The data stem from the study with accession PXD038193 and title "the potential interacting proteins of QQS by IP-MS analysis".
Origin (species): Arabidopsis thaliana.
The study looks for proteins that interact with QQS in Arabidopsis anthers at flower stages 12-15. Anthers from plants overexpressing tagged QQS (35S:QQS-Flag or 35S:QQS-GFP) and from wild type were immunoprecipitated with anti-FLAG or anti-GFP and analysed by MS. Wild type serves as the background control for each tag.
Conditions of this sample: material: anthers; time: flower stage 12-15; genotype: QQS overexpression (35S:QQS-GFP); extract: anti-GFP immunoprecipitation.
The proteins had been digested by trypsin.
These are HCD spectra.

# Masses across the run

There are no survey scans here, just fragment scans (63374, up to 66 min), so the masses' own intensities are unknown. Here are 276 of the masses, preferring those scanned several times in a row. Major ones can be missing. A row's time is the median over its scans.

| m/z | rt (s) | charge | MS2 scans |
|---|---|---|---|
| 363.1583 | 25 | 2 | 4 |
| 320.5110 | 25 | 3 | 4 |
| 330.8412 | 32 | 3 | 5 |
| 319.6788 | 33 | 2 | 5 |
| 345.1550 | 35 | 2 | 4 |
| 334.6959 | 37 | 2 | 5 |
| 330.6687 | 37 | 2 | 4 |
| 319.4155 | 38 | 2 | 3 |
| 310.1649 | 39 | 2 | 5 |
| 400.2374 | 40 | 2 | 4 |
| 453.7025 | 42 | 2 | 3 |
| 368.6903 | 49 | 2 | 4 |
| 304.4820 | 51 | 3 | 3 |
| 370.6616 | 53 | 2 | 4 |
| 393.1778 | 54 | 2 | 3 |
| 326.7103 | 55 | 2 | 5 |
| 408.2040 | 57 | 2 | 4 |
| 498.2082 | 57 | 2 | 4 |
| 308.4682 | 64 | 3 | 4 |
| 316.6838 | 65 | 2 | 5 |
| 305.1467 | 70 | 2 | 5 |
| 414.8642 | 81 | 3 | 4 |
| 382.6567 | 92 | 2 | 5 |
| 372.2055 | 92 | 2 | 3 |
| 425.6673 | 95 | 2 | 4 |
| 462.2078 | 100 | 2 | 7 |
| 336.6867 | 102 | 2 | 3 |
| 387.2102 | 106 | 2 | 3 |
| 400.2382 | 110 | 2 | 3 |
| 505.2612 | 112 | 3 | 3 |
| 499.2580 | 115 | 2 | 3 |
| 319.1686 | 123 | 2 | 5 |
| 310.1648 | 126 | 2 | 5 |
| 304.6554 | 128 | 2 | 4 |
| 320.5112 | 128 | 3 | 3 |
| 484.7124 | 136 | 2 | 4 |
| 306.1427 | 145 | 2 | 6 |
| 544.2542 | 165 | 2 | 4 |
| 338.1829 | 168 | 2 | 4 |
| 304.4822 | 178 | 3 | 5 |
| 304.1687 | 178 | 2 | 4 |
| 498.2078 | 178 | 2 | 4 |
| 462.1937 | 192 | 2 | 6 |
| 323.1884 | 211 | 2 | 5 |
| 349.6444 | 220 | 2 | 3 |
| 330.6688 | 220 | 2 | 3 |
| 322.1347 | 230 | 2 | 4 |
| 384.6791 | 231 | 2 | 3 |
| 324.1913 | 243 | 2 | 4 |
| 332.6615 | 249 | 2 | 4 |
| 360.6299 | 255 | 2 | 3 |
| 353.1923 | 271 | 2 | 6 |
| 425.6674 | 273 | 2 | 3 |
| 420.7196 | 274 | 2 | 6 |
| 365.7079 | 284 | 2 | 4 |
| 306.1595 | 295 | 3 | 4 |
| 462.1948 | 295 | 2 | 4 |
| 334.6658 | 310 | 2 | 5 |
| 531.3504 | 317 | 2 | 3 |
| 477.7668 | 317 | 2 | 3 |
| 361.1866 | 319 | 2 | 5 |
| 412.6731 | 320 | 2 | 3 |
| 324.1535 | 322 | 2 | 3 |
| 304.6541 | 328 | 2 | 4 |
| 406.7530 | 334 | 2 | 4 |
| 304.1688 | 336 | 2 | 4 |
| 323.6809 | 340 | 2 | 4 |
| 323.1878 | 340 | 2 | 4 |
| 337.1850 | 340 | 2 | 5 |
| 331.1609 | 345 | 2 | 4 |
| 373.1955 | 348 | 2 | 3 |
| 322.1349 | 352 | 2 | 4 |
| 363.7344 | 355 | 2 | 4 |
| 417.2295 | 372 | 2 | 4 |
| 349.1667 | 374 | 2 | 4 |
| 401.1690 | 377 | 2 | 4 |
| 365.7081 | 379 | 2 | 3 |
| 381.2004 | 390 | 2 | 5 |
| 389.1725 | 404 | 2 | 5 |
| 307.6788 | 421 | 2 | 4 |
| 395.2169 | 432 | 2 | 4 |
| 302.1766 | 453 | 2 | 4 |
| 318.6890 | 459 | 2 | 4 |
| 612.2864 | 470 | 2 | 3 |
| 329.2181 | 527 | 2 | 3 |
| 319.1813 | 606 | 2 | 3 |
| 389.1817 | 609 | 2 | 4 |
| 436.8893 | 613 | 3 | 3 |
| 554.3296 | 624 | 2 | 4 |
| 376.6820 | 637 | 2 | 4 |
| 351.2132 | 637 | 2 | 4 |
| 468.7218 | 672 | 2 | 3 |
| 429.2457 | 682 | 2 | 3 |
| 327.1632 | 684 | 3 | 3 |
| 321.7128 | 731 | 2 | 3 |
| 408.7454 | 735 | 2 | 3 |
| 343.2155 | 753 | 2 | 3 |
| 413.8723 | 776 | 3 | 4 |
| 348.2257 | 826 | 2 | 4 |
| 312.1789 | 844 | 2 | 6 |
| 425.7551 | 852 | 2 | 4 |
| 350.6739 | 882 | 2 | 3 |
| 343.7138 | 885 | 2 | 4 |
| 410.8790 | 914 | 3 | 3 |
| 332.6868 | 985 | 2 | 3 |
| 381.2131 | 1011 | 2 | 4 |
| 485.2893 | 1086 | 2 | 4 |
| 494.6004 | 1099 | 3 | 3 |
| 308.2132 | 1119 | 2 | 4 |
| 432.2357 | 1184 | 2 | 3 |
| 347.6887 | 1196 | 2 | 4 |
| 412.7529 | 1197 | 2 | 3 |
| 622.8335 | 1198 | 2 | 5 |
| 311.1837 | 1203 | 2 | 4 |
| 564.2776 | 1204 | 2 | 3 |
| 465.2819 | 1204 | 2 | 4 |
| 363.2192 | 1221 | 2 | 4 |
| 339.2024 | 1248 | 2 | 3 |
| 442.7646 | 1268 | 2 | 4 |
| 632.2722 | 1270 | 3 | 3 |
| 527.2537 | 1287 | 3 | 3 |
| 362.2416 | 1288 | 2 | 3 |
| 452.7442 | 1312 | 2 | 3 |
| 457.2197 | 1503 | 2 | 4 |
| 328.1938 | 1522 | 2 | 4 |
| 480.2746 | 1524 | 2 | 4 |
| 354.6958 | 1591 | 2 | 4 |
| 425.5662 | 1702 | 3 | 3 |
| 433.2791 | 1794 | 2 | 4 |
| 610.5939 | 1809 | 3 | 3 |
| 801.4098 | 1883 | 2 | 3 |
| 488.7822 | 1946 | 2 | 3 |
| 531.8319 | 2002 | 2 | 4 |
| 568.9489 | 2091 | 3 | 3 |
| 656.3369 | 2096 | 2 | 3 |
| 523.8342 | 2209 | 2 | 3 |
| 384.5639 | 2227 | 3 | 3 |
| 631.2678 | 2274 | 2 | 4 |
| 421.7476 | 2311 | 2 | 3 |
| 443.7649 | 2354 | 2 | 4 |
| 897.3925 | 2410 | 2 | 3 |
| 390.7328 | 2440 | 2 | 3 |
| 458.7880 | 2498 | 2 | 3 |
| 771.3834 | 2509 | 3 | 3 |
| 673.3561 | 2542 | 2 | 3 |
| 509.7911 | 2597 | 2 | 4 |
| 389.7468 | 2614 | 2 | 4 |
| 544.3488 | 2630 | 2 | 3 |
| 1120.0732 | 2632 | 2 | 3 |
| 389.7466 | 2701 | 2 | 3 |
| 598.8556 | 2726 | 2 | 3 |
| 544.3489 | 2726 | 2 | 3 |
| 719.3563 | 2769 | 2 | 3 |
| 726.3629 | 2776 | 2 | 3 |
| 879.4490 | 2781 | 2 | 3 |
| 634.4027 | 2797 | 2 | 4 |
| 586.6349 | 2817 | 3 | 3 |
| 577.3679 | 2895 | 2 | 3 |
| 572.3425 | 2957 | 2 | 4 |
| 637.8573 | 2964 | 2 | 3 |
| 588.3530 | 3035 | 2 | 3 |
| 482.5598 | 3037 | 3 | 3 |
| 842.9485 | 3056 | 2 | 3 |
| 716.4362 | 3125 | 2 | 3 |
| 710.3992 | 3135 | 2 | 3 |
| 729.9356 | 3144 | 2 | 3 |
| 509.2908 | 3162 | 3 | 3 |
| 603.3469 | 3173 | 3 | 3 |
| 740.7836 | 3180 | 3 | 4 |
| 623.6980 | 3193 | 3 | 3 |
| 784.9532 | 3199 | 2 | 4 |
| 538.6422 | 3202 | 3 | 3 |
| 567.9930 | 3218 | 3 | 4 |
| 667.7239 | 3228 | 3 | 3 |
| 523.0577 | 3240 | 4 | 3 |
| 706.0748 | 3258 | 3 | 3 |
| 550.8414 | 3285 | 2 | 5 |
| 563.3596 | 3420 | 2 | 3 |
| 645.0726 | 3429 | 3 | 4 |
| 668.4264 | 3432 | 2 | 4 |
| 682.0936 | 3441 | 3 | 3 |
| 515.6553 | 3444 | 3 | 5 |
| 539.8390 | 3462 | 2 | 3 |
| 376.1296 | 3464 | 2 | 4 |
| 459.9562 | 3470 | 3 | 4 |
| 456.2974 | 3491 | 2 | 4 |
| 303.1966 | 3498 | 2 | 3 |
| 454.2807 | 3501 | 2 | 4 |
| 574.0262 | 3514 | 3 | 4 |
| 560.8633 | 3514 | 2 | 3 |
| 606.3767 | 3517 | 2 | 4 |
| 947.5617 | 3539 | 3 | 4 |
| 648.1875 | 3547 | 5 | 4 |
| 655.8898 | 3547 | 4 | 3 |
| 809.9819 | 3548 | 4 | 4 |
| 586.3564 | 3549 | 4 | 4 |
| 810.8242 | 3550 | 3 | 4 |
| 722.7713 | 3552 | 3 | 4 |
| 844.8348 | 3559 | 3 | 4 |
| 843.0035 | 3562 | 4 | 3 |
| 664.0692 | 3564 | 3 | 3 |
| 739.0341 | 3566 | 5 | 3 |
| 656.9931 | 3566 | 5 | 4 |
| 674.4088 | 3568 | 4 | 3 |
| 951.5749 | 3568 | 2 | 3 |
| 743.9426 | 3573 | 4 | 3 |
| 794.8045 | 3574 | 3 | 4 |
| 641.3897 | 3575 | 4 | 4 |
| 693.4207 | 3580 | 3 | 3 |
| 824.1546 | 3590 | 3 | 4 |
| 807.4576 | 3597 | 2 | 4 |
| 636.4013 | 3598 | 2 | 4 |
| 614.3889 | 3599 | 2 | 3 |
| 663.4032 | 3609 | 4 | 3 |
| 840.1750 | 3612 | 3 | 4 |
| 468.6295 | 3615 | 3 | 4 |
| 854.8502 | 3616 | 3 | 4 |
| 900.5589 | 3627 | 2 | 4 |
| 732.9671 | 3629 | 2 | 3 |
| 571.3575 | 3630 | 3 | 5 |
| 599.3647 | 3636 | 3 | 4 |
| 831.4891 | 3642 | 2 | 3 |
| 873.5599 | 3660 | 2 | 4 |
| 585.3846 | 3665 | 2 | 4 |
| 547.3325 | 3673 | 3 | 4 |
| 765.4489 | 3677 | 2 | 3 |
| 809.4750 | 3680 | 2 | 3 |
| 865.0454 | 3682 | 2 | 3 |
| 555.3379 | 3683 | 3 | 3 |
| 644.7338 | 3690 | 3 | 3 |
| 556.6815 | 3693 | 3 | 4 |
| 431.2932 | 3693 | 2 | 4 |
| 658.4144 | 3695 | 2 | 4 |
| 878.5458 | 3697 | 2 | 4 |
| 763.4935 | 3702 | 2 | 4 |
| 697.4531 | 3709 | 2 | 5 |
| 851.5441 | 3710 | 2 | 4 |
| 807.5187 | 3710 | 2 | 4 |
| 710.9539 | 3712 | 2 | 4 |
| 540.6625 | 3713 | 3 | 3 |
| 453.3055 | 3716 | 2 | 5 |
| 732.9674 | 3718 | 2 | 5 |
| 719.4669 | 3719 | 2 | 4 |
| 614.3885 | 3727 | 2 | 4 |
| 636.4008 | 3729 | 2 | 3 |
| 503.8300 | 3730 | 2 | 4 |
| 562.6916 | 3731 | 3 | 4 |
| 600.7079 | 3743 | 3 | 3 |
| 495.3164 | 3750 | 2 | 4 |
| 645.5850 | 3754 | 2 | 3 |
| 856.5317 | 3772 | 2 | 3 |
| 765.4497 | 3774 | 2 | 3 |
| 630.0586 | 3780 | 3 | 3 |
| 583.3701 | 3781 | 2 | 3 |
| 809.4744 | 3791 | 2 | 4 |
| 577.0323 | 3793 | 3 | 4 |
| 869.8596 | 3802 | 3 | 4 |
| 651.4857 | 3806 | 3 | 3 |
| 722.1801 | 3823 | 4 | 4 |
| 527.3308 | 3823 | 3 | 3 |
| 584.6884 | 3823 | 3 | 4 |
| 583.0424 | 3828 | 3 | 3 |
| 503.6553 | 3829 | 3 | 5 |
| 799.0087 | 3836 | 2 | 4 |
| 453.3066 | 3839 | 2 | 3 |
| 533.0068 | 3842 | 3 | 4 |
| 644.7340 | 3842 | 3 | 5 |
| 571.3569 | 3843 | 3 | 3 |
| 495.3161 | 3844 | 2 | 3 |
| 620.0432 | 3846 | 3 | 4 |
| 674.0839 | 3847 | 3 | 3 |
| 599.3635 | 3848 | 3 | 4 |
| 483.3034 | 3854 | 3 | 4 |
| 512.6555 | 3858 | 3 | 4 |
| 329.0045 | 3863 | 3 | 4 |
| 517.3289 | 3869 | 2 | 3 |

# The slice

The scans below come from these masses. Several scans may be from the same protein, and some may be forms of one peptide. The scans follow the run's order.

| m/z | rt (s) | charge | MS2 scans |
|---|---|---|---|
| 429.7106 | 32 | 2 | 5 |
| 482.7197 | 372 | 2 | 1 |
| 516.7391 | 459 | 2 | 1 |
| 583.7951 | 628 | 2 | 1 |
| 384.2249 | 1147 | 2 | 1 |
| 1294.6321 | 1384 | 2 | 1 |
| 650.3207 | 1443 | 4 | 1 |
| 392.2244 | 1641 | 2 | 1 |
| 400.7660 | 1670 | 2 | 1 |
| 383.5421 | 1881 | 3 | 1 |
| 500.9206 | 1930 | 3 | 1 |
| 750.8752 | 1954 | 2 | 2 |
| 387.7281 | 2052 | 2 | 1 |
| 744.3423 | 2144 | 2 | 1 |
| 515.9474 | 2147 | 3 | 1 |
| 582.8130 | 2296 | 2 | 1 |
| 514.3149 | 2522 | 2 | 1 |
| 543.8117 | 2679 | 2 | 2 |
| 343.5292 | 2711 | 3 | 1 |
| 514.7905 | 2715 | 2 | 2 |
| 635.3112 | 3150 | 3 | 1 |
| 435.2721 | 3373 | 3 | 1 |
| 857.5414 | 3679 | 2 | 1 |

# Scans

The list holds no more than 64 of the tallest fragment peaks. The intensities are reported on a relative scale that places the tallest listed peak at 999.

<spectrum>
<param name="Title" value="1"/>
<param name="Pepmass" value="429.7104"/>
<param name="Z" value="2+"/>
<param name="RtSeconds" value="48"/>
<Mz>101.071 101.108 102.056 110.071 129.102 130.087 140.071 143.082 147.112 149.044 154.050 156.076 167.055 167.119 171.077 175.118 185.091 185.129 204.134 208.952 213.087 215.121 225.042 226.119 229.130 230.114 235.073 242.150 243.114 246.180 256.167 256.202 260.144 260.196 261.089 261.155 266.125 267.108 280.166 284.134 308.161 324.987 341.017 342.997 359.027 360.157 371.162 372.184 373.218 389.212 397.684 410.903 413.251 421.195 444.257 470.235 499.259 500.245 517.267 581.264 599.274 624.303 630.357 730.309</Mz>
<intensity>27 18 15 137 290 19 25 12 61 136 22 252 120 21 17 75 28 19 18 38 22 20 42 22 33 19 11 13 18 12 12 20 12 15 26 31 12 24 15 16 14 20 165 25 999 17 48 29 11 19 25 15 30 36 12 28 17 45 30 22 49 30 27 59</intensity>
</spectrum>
Ions assigned:
101.07 → imm(Q)
101.11 → a1
102.06 → imm(E)
110.07 → imm(H)
156.08 → y1
243.11 → b2-17
260.14 → b2
266.13 → y2-18
267.11 → y2-17
284.13 → y2
360.16 → int. MEV
371.16 → y3
421.20 → precursor-17^2
470.24 → y4
581.26 → y5-18
599.27 → y5
730.31 → y6
Call: KMEVSQH (very high, 99%)

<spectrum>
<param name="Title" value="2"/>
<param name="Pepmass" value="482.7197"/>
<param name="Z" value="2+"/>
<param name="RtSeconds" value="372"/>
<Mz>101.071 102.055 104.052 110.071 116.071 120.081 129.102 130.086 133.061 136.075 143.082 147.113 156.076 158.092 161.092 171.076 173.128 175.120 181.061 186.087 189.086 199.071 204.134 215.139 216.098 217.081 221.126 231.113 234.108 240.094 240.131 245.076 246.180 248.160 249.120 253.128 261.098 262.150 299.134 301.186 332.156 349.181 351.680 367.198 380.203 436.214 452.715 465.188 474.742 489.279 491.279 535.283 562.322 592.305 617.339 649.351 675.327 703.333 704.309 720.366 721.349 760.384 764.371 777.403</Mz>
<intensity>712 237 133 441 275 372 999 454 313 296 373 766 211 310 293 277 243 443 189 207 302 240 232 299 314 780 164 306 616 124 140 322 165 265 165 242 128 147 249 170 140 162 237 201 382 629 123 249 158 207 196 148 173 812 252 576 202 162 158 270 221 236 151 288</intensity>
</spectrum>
Ions assigned:
101.07 → imm(Q)
102.06 → imm(E)
158.09 → y1-17
175.12 → y1
217.08 → a2
245.08 → b2
262.15 → y2
332.16 → y3-17
349.18 → y3
351.68 → y7-18^2
436.21 → y4
535.28 → y5
592.31 → y6
703.33 → y7-17
720.37 → y7
Call: DEQGVSSSR (very high, 99%)

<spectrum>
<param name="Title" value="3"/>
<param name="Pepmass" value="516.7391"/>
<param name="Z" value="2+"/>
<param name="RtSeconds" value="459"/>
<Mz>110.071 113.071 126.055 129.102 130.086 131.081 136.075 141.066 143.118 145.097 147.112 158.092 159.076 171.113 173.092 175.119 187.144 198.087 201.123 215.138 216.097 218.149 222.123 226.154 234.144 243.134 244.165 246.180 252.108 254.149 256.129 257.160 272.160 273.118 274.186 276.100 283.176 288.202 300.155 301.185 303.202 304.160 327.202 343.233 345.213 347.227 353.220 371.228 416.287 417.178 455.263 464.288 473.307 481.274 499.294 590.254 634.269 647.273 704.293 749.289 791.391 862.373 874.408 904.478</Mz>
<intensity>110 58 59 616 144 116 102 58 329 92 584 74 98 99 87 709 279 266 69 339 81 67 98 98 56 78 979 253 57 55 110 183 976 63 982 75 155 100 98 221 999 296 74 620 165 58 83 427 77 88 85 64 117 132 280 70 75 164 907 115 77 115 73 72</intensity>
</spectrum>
Ions assigned:
131.08 → a2
141.07 → b2-18
158.09 → y1-17
159.08 → b2
175.12 → y1
198.09 → b3-18
216.10 → b3
254.15 → int. TGI-18
272.16 → int. TGI
304.16 → y2
590.25 → y5
647.27 → y6
704.29 → y7
Call: GTGIGGGNDER (very high, 99%)

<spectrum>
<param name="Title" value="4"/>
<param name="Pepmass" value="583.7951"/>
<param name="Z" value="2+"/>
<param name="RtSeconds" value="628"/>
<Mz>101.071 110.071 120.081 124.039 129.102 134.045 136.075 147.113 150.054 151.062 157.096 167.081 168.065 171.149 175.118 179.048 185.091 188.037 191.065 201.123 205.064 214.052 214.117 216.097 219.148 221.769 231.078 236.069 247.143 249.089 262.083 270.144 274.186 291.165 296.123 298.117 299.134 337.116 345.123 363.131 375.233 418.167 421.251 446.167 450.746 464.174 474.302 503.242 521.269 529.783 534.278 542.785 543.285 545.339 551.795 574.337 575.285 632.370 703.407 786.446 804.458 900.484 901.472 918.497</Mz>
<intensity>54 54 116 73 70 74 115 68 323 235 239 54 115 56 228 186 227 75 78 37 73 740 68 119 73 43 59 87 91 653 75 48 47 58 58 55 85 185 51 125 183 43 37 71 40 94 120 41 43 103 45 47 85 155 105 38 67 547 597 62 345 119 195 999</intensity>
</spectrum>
Ions assigned:
175.12 → y1
185.09 → b2-64
201.12 → int. VT
216.10 → int. NT
231.08 → b2-18
249.09 → b2
262.08 → int. M(ox)N
274.19 → y2
299.13 → b3-64
345.12 → b3-18
363.13 → b3
375.23 → y3
446.17 → b4-18
450.75 → y9-18^2
464.17 → b4
474.30 → y4
545.34 → y5
551.80 → precursor-64^2
575.29 → precursor-17^2
632.37 → y6
703.41 → y7
786.45 → y8-18
804.46 → y8
900.48 → y9-18
901.47 → y9-17
918.50 → y9
Call: TM(ox)NTASAVTVR (very high, 99%)

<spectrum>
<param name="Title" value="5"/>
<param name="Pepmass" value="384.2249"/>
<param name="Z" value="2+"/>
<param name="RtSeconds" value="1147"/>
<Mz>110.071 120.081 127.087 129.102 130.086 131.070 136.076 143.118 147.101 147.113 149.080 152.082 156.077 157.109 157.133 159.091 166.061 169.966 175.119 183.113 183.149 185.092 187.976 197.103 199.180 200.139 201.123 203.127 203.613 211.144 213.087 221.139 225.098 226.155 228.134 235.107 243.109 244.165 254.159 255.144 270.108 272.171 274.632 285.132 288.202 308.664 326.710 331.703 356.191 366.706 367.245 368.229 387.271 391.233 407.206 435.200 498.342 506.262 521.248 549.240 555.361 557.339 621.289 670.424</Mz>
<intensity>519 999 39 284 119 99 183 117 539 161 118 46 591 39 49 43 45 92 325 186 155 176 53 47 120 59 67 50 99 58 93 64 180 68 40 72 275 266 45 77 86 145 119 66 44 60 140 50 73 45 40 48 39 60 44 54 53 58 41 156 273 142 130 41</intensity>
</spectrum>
Ions assigned:
157.11 → y1-18
175.12 → y1
185.09 → a2
213.09 → b2
254.16 → y2-18
255.14 → y2-17
270.11 → b3
272.17 → y2
326.71 → y6^2
367.25 → y3-18
368.23 → y3-17
498.34 → y4
555.36 → y5
Call: DPGIIPR (high, 95%)

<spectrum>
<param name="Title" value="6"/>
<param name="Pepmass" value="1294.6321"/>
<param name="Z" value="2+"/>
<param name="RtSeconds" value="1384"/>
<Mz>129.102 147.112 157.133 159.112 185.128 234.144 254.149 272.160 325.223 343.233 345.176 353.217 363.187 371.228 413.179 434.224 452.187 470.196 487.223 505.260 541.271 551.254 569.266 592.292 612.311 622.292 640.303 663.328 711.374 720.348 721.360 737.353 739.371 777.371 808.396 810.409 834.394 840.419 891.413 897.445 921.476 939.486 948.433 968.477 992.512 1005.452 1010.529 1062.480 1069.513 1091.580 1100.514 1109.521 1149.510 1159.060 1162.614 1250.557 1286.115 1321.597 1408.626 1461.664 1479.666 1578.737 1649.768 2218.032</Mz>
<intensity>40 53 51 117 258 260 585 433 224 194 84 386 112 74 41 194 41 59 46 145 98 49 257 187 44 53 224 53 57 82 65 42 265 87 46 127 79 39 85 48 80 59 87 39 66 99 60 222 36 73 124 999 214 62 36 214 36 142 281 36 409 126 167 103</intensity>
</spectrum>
Ions assigned:
129.10 → y1-18
147.11 → y1
157.13 → a2
185.13 → b2
234.14 → y2
254.15 → b3-18
272.16 → b3
343.23 → a4
345.18 → y3-18
353.22 → b4-18
363.19 → y3
371.23 → b4
413.18 → int. PSGGGG
434.22 → y4
505.26 → y5
592.29 → y6
663.33 → y7
720.35 → y8
777.37 → y9
834.39 → y10
840.42 → b11
891.41 → y11
921.48 → b12-18
939.49 → b12
948.43 → y12
992.51 → b13-18
1005.45 → y13
1010.53 → b13
1062.48 → y14
1091.58 → b14-18
1100.51 → y29-18^2
1109.52 → y29^2
1149.51 → y15
1159.06 → y30^2
1162.61 → b15-18
1250.56 → y16
1286.12 → precursor-17^2
1321.60 → y17
1408.63 → y18
1461.66 → y19-18
1479.67 → y19
1578.74 → y20
1649.77 → y21
2218.03 → y29
Call: LASVPSGGGGGVAVASATSGGGGGGGASAAESK (very high, 99%)

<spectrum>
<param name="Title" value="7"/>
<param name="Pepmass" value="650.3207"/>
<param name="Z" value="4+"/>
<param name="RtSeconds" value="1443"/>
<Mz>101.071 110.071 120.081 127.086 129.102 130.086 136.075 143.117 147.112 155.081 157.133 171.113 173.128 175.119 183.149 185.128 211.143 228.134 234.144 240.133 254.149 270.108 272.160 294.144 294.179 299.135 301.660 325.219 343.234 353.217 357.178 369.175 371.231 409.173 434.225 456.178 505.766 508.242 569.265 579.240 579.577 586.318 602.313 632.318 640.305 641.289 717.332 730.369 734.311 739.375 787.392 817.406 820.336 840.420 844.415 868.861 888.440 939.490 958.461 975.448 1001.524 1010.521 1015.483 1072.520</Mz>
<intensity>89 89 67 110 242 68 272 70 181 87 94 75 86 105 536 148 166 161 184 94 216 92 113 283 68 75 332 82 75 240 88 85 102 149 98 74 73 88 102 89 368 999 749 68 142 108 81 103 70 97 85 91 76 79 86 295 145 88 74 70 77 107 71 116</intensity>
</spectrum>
Ions assigned:
129.10 → y1-18
130.09 → y1-17
147.11 → y1
157.13 → a2
185.13 → b2
228.13 → int. GVA
234.14 → y2
240.13 → int. APA
254.15 → b3-18
272.16 → b3
299.14 → int. PSGG
301.66 → y6^2
343.23 → a4
353.22 → b4-18
357.18 → y8-17^2
369.18 → int. PAAE
371.23 → b4
434.23 → y4
508.24 → y13^2
602.31 → y6
730.37 → y8
787.39 → y9
840.42 → b11
844.42 → y10
939.49 → b12
958.46 → y12
1010.52 → b13
1015.48 → y13
Call: LASVPSGGGGGVAVASATSGGGGGGGAPAAESK (high, 90%)

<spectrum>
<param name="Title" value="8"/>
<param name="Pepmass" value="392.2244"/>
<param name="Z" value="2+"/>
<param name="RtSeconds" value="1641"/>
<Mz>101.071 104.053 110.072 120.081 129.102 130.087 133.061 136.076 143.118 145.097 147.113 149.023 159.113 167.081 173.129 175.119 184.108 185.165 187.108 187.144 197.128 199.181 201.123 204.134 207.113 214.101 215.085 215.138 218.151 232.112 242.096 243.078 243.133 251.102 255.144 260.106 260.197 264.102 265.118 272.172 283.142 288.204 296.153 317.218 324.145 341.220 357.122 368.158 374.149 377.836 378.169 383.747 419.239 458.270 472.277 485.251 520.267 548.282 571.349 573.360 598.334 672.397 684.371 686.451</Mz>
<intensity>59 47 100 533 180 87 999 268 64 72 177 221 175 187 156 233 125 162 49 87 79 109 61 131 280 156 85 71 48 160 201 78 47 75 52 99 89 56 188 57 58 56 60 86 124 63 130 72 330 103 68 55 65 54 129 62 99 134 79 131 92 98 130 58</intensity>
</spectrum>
Ions assigned:
120.08 → imm(F)
129.10 → a2
130.09 → y1-17
136.08 → imm(Y)
147.11 → y1
187.11 → y2-17
204.13 → y2
317.22 → y3
684.37 → y6
Call: VGFYLGK (high, 95%)

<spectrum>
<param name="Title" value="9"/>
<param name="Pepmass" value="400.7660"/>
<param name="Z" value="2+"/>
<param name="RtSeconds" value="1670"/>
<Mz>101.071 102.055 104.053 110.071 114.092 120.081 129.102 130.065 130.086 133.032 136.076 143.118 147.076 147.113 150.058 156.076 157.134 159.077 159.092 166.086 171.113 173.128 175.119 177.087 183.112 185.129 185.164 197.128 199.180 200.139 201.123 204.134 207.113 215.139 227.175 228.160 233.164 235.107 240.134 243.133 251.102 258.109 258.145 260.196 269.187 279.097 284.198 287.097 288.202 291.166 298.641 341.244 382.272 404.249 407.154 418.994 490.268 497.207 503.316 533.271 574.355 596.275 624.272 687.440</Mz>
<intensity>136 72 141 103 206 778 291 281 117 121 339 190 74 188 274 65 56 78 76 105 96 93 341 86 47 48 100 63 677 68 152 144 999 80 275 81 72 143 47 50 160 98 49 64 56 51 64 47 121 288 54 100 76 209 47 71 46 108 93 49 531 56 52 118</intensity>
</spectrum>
Ions assigned:
129.10 → y1-18
130.09 → y1-17
147.11 → y1
199.18 → a2
204.13 → y2
227.18 → b2
240.13 → int. LSG-18
258.15 → int. LSG
284.20 → int. LAV
291.17 → y3
404.25 → y4
503.32 → y5
574.36 → y6
687.44 → y7
Call: LLAVLSGK (very high, 98%)

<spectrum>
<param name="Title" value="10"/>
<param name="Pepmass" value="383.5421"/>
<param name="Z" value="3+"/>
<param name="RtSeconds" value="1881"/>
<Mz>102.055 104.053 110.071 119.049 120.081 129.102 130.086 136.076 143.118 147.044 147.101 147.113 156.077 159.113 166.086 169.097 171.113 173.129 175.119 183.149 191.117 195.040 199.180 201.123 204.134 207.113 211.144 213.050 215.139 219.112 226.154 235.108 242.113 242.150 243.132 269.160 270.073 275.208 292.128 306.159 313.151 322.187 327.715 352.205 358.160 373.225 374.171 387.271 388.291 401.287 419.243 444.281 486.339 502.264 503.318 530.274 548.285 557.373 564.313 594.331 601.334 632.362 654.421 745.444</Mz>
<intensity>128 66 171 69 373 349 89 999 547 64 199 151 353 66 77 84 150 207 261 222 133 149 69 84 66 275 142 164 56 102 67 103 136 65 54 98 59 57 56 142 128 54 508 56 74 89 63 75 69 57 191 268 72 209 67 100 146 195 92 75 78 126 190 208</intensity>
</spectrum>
Ions assigned:
102.06 → imm(E)
104.05 → imm(M)
120.08 → imm(F)
169.10 → b3-18^2
175.12 → y1
226.15 → b2
306.16 → y2
419.24 → y3
502.26 → b4
530.27 → y4-18
548.29 → y4
601.33 → b5
Call: KPEFVELMR (very high, 99%)

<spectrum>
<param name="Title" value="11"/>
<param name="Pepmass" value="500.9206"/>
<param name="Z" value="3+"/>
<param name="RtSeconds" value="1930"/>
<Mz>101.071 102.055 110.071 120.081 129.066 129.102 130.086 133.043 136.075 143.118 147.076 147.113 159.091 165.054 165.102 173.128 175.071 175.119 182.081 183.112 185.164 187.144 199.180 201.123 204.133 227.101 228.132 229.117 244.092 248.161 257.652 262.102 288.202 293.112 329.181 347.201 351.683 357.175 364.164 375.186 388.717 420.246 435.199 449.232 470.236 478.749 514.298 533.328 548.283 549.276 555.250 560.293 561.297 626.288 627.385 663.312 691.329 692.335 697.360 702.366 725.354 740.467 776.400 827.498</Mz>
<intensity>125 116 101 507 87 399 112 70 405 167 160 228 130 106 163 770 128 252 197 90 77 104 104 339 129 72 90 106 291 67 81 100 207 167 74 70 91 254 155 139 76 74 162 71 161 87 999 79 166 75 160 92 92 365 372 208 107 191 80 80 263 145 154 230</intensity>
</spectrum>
Ions assigned:
129.10 → y1-18
130.09 → y1-17
133.04 → imm(C(cam))
147.11 → y1
204.13 → y2
364.16 → y3
435.20 → y4
548.28 → y5
555.25 → b5
560.29 → b11-18^2
626.29 → b6
663.31 → y6
697.36 → a7
725.35 → b7
776.40 → y7
Call: ARPDDAVLDLAC(cam)GK (very high, 99%)

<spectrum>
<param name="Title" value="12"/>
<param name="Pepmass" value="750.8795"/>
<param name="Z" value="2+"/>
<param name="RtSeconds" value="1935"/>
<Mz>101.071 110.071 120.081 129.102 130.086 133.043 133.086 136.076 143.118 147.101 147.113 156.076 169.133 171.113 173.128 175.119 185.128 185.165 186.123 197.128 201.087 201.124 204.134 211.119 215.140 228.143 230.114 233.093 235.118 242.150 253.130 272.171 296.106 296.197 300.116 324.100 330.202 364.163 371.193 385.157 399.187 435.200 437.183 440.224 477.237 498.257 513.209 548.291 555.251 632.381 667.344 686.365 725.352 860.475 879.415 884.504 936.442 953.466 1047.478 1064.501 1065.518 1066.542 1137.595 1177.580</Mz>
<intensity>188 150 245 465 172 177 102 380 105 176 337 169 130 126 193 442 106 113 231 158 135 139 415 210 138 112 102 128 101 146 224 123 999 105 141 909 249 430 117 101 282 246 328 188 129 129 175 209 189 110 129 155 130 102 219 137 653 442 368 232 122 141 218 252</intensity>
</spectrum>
Same neutral mass as scan 11, in a different charge state and at about the same time. The peaks in common include that scan's b5, b7, y1, y2, y3, y4 and y5.
Ions assigned:
129.10 → y1-18
130.09 → y1-17
133.04 → imm(C(cam))
147.11 → y1
186.12 → y2-18
204.13 → y2
211.12 → b2-17
228.14 → b2
364.16 → y3
435.20 → y4
440.22 → b4
477.24 → b9^2
548.29 → y5
555.25 → b5
725.35 → b7
936.44 → b9-17
953.47 → b9
1066.54 → b10
1137.60 → b11
Call: ARPDDAVLDLAC(cam)GK (very high, 99%)

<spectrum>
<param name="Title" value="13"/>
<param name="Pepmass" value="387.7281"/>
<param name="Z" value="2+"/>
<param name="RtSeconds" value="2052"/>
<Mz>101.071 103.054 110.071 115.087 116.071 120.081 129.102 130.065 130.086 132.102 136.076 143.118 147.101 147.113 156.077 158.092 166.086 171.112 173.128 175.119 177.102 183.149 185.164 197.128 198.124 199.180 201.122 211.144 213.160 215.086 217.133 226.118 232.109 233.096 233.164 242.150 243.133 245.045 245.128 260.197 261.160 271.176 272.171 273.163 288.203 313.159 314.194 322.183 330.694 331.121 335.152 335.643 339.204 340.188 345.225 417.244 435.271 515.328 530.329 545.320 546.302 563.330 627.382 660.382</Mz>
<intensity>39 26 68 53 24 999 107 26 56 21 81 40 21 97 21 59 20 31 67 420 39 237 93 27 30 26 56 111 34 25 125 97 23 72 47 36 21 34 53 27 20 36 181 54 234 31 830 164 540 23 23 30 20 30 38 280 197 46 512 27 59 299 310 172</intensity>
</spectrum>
Ions assigned:
132.10 → y1
271.18 → y2-17
288.20 → y2
322.18 → b7^2
345.23 → y3
515.33 → y5
Call: TGTGIGRL (very low, 35%)

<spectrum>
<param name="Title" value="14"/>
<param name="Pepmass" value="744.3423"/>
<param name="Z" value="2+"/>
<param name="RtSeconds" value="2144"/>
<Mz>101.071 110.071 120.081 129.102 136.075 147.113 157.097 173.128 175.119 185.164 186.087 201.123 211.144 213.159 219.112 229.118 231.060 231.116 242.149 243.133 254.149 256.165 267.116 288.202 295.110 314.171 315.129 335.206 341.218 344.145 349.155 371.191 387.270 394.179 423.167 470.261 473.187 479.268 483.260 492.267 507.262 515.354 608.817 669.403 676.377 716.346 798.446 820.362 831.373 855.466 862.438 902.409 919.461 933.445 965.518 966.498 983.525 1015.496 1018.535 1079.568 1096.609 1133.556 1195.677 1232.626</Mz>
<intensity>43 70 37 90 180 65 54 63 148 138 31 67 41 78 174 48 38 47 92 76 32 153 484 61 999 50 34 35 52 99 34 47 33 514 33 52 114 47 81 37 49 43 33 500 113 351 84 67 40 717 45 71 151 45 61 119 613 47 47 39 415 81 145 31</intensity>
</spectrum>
Ions assigned:
175.12 → y1
231.06 → b2
344.15 → b3
473.19 → b4
716.35 → y6
831.37 → y7
902.41 → y8
1015.50 → y9
Call: DDLEIADPGSNWR (high, 90%)
Probably co-isolated: GVVVDVGGEPGYAIR (2+, m/z 744.40): b2 157.10, b3 256.17, y2 288.20, b5 470.26, y6 676.38, y8 862.44, y9 919.46, y10 1018.54, y11 1133.56, y12 1232.63

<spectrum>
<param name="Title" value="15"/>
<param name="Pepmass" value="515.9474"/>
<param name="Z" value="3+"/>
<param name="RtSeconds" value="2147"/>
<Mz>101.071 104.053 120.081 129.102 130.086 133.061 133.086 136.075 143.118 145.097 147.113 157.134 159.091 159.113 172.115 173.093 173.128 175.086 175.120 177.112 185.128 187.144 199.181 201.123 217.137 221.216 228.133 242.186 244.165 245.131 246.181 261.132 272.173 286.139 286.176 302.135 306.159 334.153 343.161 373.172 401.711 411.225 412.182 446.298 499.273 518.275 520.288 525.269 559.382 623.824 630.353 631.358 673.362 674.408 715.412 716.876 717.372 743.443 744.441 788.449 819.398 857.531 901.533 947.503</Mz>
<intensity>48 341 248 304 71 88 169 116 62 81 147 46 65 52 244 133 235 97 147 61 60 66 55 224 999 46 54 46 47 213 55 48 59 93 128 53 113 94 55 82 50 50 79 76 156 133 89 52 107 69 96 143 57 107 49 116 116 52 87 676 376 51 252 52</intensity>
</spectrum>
Ions assigned:
120.08 → imm(F)
173.13 → a2
175.12 → y1
201.12 → b2
272.17 → y2
520.29 → y4
623.82 → y11^2
673.36 → y12^2
716.88 → y13^2
717.37 → y13^2+i
819.40 → y7
947.50 → y8
Call: ISVDALKPSDTFPR (very high, 99%)

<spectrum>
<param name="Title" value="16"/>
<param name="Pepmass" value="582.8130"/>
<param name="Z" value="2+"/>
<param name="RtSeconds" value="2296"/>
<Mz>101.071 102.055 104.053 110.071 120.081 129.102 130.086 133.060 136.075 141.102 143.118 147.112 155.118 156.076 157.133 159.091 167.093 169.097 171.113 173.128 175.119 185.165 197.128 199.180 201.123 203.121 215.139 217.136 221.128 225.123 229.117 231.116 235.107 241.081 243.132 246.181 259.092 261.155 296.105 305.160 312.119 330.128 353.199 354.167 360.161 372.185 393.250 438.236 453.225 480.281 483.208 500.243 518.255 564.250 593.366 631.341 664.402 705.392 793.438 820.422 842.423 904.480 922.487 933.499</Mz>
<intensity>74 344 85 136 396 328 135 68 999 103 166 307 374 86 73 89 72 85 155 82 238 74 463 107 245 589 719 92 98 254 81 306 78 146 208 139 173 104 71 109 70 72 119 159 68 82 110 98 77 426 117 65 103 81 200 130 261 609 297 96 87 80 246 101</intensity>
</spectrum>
Ions assigned:
102.06 → a1
120.08 → imm(F)
129.10 → y1-18
130.09 → y1-17
147.11 → y1
215.14 → a2
225.12 → b2-18
243.13 → b2
246.18 → y2
312.12 → int. EEA-18
330.13 → int. EEA
354.17 → b3-18
393.25 → y3
480.28 → y4
483.21 → b4-18
593.37 → y5
664.40 → y6
793.44 → y7
904.48 → y8-18
922.49 → y8
Call: ELEEAISFVK (very high, 99%)

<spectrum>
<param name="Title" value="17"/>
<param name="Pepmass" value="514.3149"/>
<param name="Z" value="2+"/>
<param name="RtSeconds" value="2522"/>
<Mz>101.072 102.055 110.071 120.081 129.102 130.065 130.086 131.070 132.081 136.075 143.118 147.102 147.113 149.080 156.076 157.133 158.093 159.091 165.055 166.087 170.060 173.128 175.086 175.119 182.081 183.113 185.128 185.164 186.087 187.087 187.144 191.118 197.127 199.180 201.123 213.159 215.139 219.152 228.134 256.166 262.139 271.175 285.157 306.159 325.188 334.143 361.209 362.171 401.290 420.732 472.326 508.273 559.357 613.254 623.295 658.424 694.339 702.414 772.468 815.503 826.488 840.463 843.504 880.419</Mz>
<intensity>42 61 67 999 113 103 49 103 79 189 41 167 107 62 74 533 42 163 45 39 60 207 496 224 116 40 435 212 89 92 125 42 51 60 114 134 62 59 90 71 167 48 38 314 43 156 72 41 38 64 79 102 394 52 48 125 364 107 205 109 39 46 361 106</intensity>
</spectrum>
Ions assigned:
157.13 → a2
158.09 → y1-17
175.12 → y1
185.13 → b2
256.17 → b3
271.18 → y2-17
285.16 → int. ANV
401.29 → y3
472.33 → y4
559.36 → y5
658.42 → y6
772.47 → y7
826.49 → y8-17
843.50 → y8
Call: ALANVSALLR (very high, 99%)

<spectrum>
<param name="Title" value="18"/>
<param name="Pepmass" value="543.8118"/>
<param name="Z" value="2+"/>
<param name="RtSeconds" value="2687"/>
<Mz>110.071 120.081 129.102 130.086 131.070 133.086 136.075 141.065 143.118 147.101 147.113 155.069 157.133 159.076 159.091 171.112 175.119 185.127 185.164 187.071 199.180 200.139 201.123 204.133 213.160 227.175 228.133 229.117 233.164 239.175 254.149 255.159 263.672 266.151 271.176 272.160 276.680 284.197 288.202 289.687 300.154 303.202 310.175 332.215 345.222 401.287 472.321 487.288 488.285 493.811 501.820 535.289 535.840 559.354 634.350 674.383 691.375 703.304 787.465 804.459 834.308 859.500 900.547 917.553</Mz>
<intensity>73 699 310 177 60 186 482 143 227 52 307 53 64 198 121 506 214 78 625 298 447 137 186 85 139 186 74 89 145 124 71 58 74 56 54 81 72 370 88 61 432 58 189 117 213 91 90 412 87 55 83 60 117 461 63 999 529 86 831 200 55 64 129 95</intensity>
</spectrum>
Ions assigned:
159.08 → a2
175.12 → y1
187.07 → b2
271.18 → y2-17
272.16 → a3
288.20 → y2
300.15 → b3
401.29 → y3
472.32 → y4
559.35 → y5
674.38 → y6
787.47 → y7
900.55 → y8
Call: ADILDSALLR (very high, 99%)

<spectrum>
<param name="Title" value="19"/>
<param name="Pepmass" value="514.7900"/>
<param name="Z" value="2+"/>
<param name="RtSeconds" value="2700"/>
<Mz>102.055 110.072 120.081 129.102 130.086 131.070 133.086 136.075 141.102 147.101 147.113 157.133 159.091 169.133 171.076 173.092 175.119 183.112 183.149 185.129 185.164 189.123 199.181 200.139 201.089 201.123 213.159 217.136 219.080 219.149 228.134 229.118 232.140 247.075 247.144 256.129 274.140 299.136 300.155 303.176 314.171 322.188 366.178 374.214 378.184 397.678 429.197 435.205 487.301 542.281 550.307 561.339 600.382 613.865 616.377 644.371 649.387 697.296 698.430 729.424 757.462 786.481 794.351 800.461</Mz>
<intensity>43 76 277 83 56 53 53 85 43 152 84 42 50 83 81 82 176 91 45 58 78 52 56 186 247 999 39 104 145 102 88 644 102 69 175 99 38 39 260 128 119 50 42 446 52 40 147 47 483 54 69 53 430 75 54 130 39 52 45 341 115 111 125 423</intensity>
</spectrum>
Ions assigned:
102.06 → imm(E)
157.13 → int. LA-28
173.09 → int. AE-28
175.12 → y1
185.13 → int. LA
201.09 → int. AE
201.12 → a2
229.12 → b2
232.14 → y2
300.16 → b3
303.18 → y3
314.17 → int. LAE
374.21 → y4
429.20 → b4
487.30 → y5
542.28 → b5
600.38 → y6
729.42 → y7
800.46 → y8
Call: DLAELIAAGR (very high, 99%)

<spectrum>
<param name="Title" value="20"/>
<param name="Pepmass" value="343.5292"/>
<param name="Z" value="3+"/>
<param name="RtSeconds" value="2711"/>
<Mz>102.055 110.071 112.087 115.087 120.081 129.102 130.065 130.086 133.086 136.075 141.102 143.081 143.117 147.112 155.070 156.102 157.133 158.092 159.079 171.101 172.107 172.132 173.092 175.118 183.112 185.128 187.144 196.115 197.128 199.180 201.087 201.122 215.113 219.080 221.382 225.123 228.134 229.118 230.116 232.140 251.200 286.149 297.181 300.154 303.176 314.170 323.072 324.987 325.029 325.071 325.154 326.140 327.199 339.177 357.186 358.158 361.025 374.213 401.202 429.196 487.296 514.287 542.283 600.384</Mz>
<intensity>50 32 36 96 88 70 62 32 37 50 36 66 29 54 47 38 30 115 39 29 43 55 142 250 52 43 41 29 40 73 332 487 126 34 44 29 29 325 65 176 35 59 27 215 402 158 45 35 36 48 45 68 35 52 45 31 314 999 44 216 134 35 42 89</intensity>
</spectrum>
Same neutral mass as scan 19, in a different charge state and at about the same time. Shared peaks include that scan's b4, b5, y1, y2, y3, y4, y5 and y6.
Ions assigned:
102.06 → imm(E)
112.09 → imm(R-17)
115.09 → int. AA-28
143.08 → int. AA
157.13 → int. LA-28
158.09 → y1-17
173.09 → int. AE-28
175.12 → y1
185.13 → int. LA
201.09 → int. AE
201.12 → a2
215.11 → y2-17
229.12 → b2
232.14 → y2
286.15 → y3-17
300.15 → b3
303.18 → y3
314.17 → int. LAE
357.19 → y4-17
374.21 → y4
401.20 → a4
429.20 → b4
487.30 → y5
514.29 → a5
542.28 → b5
600.38 → y6
Call: DLAELIAAGR (very high, 99%)

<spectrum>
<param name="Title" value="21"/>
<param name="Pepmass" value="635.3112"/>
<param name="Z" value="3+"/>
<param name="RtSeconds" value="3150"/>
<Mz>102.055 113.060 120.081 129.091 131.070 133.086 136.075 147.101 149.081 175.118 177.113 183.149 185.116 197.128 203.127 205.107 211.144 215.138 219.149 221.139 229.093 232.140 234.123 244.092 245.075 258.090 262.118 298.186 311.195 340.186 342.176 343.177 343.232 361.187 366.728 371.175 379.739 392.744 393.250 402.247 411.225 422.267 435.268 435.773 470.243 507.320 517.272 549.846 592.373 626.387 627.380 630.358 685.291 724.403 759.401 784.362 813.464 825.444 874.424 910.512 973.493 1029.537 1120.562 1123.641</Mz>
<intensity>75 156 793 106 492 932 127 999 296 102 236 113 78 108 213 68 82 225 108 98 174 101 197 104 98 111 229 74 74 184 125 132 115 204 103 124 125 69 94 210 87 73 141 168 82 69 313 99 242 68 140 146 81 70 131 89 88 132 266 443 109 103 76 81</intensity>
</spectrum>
Ions assigned:
102.06 → a1
120.08 → imm(F)
175.12 → y1
232.14 → y2
244.09 → b2
371.18 → int. PC(cam)I
402.25 → y4
470.24 → int. PC(cam)IV
517.27 → y5
630.36 → y6
685.29 → b6
759.40 → y7
784.36 → b7
874.42 → y8
973.49 → y9
1120.56 → y10
Call: ENAPC(cam)IVFVDEIDAVGR (very high, 99%)

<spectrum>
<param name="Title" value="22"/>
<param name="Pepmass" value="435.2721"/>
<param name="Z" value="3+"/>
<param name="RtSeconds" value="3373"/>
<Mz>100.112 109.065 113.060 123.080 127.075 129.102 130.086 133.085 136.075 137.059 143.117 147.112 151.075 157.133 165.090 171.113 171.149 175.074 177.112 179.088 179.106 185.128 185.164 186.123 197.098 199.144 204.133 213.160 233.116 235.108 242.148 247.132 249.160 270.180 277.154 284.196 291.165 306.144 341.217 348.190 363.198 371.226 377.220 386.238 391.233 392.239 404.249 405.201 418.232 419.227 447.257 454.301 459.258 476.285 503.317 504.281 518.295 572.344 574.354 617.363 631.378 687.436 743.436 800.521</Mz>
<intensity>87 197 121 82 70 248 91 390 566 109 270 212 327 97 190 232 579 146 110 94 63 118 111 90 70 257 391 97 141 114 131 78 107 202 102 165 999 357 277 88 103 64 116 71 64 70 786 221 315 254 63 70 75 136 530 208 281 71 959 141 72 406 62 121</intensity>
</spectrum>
Compared with scan 9, the neutral mass is about 503.28 Da heavier. The peaks in common include that scan's y1, y2, y3, y4, y5, y6 and y7.
Ions assigned:
129.10 → y1-18
130.09 → y1-17
136.08 → imm(Y)
143.12 → int. VA-28
147.11 → y1
157.13 → int. LA-28
171.11 → int. VA
171.15 → a2
185.13 → int. LA
185.16 → int. VL-28
186.12 → y2-18
199.14 → b2
204.13 → y2
213.16 → int. VL
235.11 → int. AY
242.15 → int. VAA
249.16 → int. YL-28
270.18 → b3
277.15 → int. YL
284.20 → int. LAV
291.17 → y3
306.14 → int. AAY
341.22 → b4
348.19 → int. AYL
371.23 → int. AVLS
386.24 → y4-18
404.25 → y4
419.23 → int. AAYL
476.29 → a5
503.32 → y5
504.28 → b5
574.35 → y6
617.36 → b6
687.44 → y7
800.52 → y8
Call: VVAAYLLAVLSGK (very high, 99%)

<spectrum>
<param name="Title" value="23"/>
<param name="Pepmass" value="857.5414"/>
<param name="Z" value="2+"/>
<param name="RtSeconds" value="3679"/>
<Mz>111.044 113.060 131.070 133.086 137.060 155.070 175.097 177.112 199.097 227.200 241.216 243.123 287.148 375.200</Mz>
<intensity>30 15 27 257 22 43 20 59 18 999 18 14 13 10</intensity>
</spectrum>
Ions assigned: none
Call: unknown

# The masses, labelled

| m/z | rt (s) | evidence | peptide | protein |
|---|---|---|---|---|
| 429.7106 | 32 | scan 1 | KMEVSQH | RPL37AC (or a close relative) |
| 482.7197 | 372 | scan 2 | DEQGVSSSR | FTSH2 |
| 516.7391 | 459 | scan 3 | GTGIGGGNDER | FTSH2 (or a close relative) |
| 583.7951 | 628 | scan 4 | TM(ox)NTASAVTVR | RPL37AC (or a close relative) |
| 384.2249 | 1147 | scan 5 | DPGIIPR | PAT05 (or a close relative) |
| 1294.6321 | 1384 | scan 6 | LASVPSGGGGGVAVASATSGGGGGGGASAAESK | RPP2B |
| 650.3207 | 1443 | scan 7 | LASVPSGGGGGVAVASATSGGGGGGGAPAAESK | a variant or close relative of RPP2B |
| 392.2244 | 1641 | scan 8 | VGFYLGK | KCS12 |
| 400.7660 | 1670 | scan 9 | LLAVLSGK | RPP2B (or a close relative) |
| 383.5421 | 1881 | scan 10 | KPEFVELMR | At3g20650 |
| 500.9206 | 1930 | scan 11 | ARPDDAVLDLAC(cam)GK | At3g20650 |
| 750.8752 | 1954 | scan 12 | ARPDDAVLDLAC(cam)GK | At3g20650 |
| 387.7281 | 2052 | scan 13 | TGTGIGRL (only a guess) | PAT05, if the peptide is right |
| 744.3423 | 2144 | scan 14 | DDLEIADPGSNWR | FZL |
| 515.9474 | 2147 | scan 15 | ISVDALKPSDTFPR | GLDP2 |
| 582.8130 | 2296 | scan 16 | ELEEAISFVK | FZL |
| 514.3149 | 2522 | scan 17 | ALANVSALLR | At3g20650 |
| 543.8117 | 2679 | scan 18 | ADILDSALLR | FTSH2 (or a close relative) |
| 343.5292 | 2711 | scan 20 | DLAELIAAGR | RPP2B (or a close relative) |
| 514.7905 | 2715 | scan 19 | DLAELIAAGR | RPP2B (or a close relative) |
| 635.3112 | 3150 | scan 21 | ENAPC(cam)IVFVDEIDAVGR | FTSH2 (or a close relative) |
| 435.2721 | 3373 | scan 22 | VVAAYLLAVLSGK | RPP2B |
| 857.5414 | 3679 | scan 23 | no label | - |

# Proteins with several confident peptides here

- Scans 1 and 4: 2 peptides of Large ribosomal subunit protein eL43y (RPL37AC, Q8RXU5). These scans cover residues 28-34 and 70-80 of its 92 residues. Each could also come from a close relative.
- Scans 2, 3, 18 and 21: 4 peptides of ATP-dependent zinc metalloprotease FTSH 2, chloroplastic (FTSH2, O80860). These scans cover residues 83-91, 317-333, 336-346 and 375-384 of its 695 residues. 3 of the peptides could also come from a close relative.
- Scans 6, 7, 9, 19, 20 and 22: 5 peptides of Large ribosomal subunit protein P2y (RPP2B, Q9SLF7) or of its close relatives.
- Scans 10, 11, 12 and 17: 3 peptides of mRNA cap guanine-N(7) methyltransferase 1 (At3g20650, Q9LHQ7). These scans cover residues 82-95, 188-197 and 299-307 of its 370 residues.
- Scans 14 and 16: 2 peptides of Probable transmembrane GTPase FZO-like, chloroplastic (FZL, Q1KPV0). These scans cover residues 494-503 and 539-551 of its 912 residues.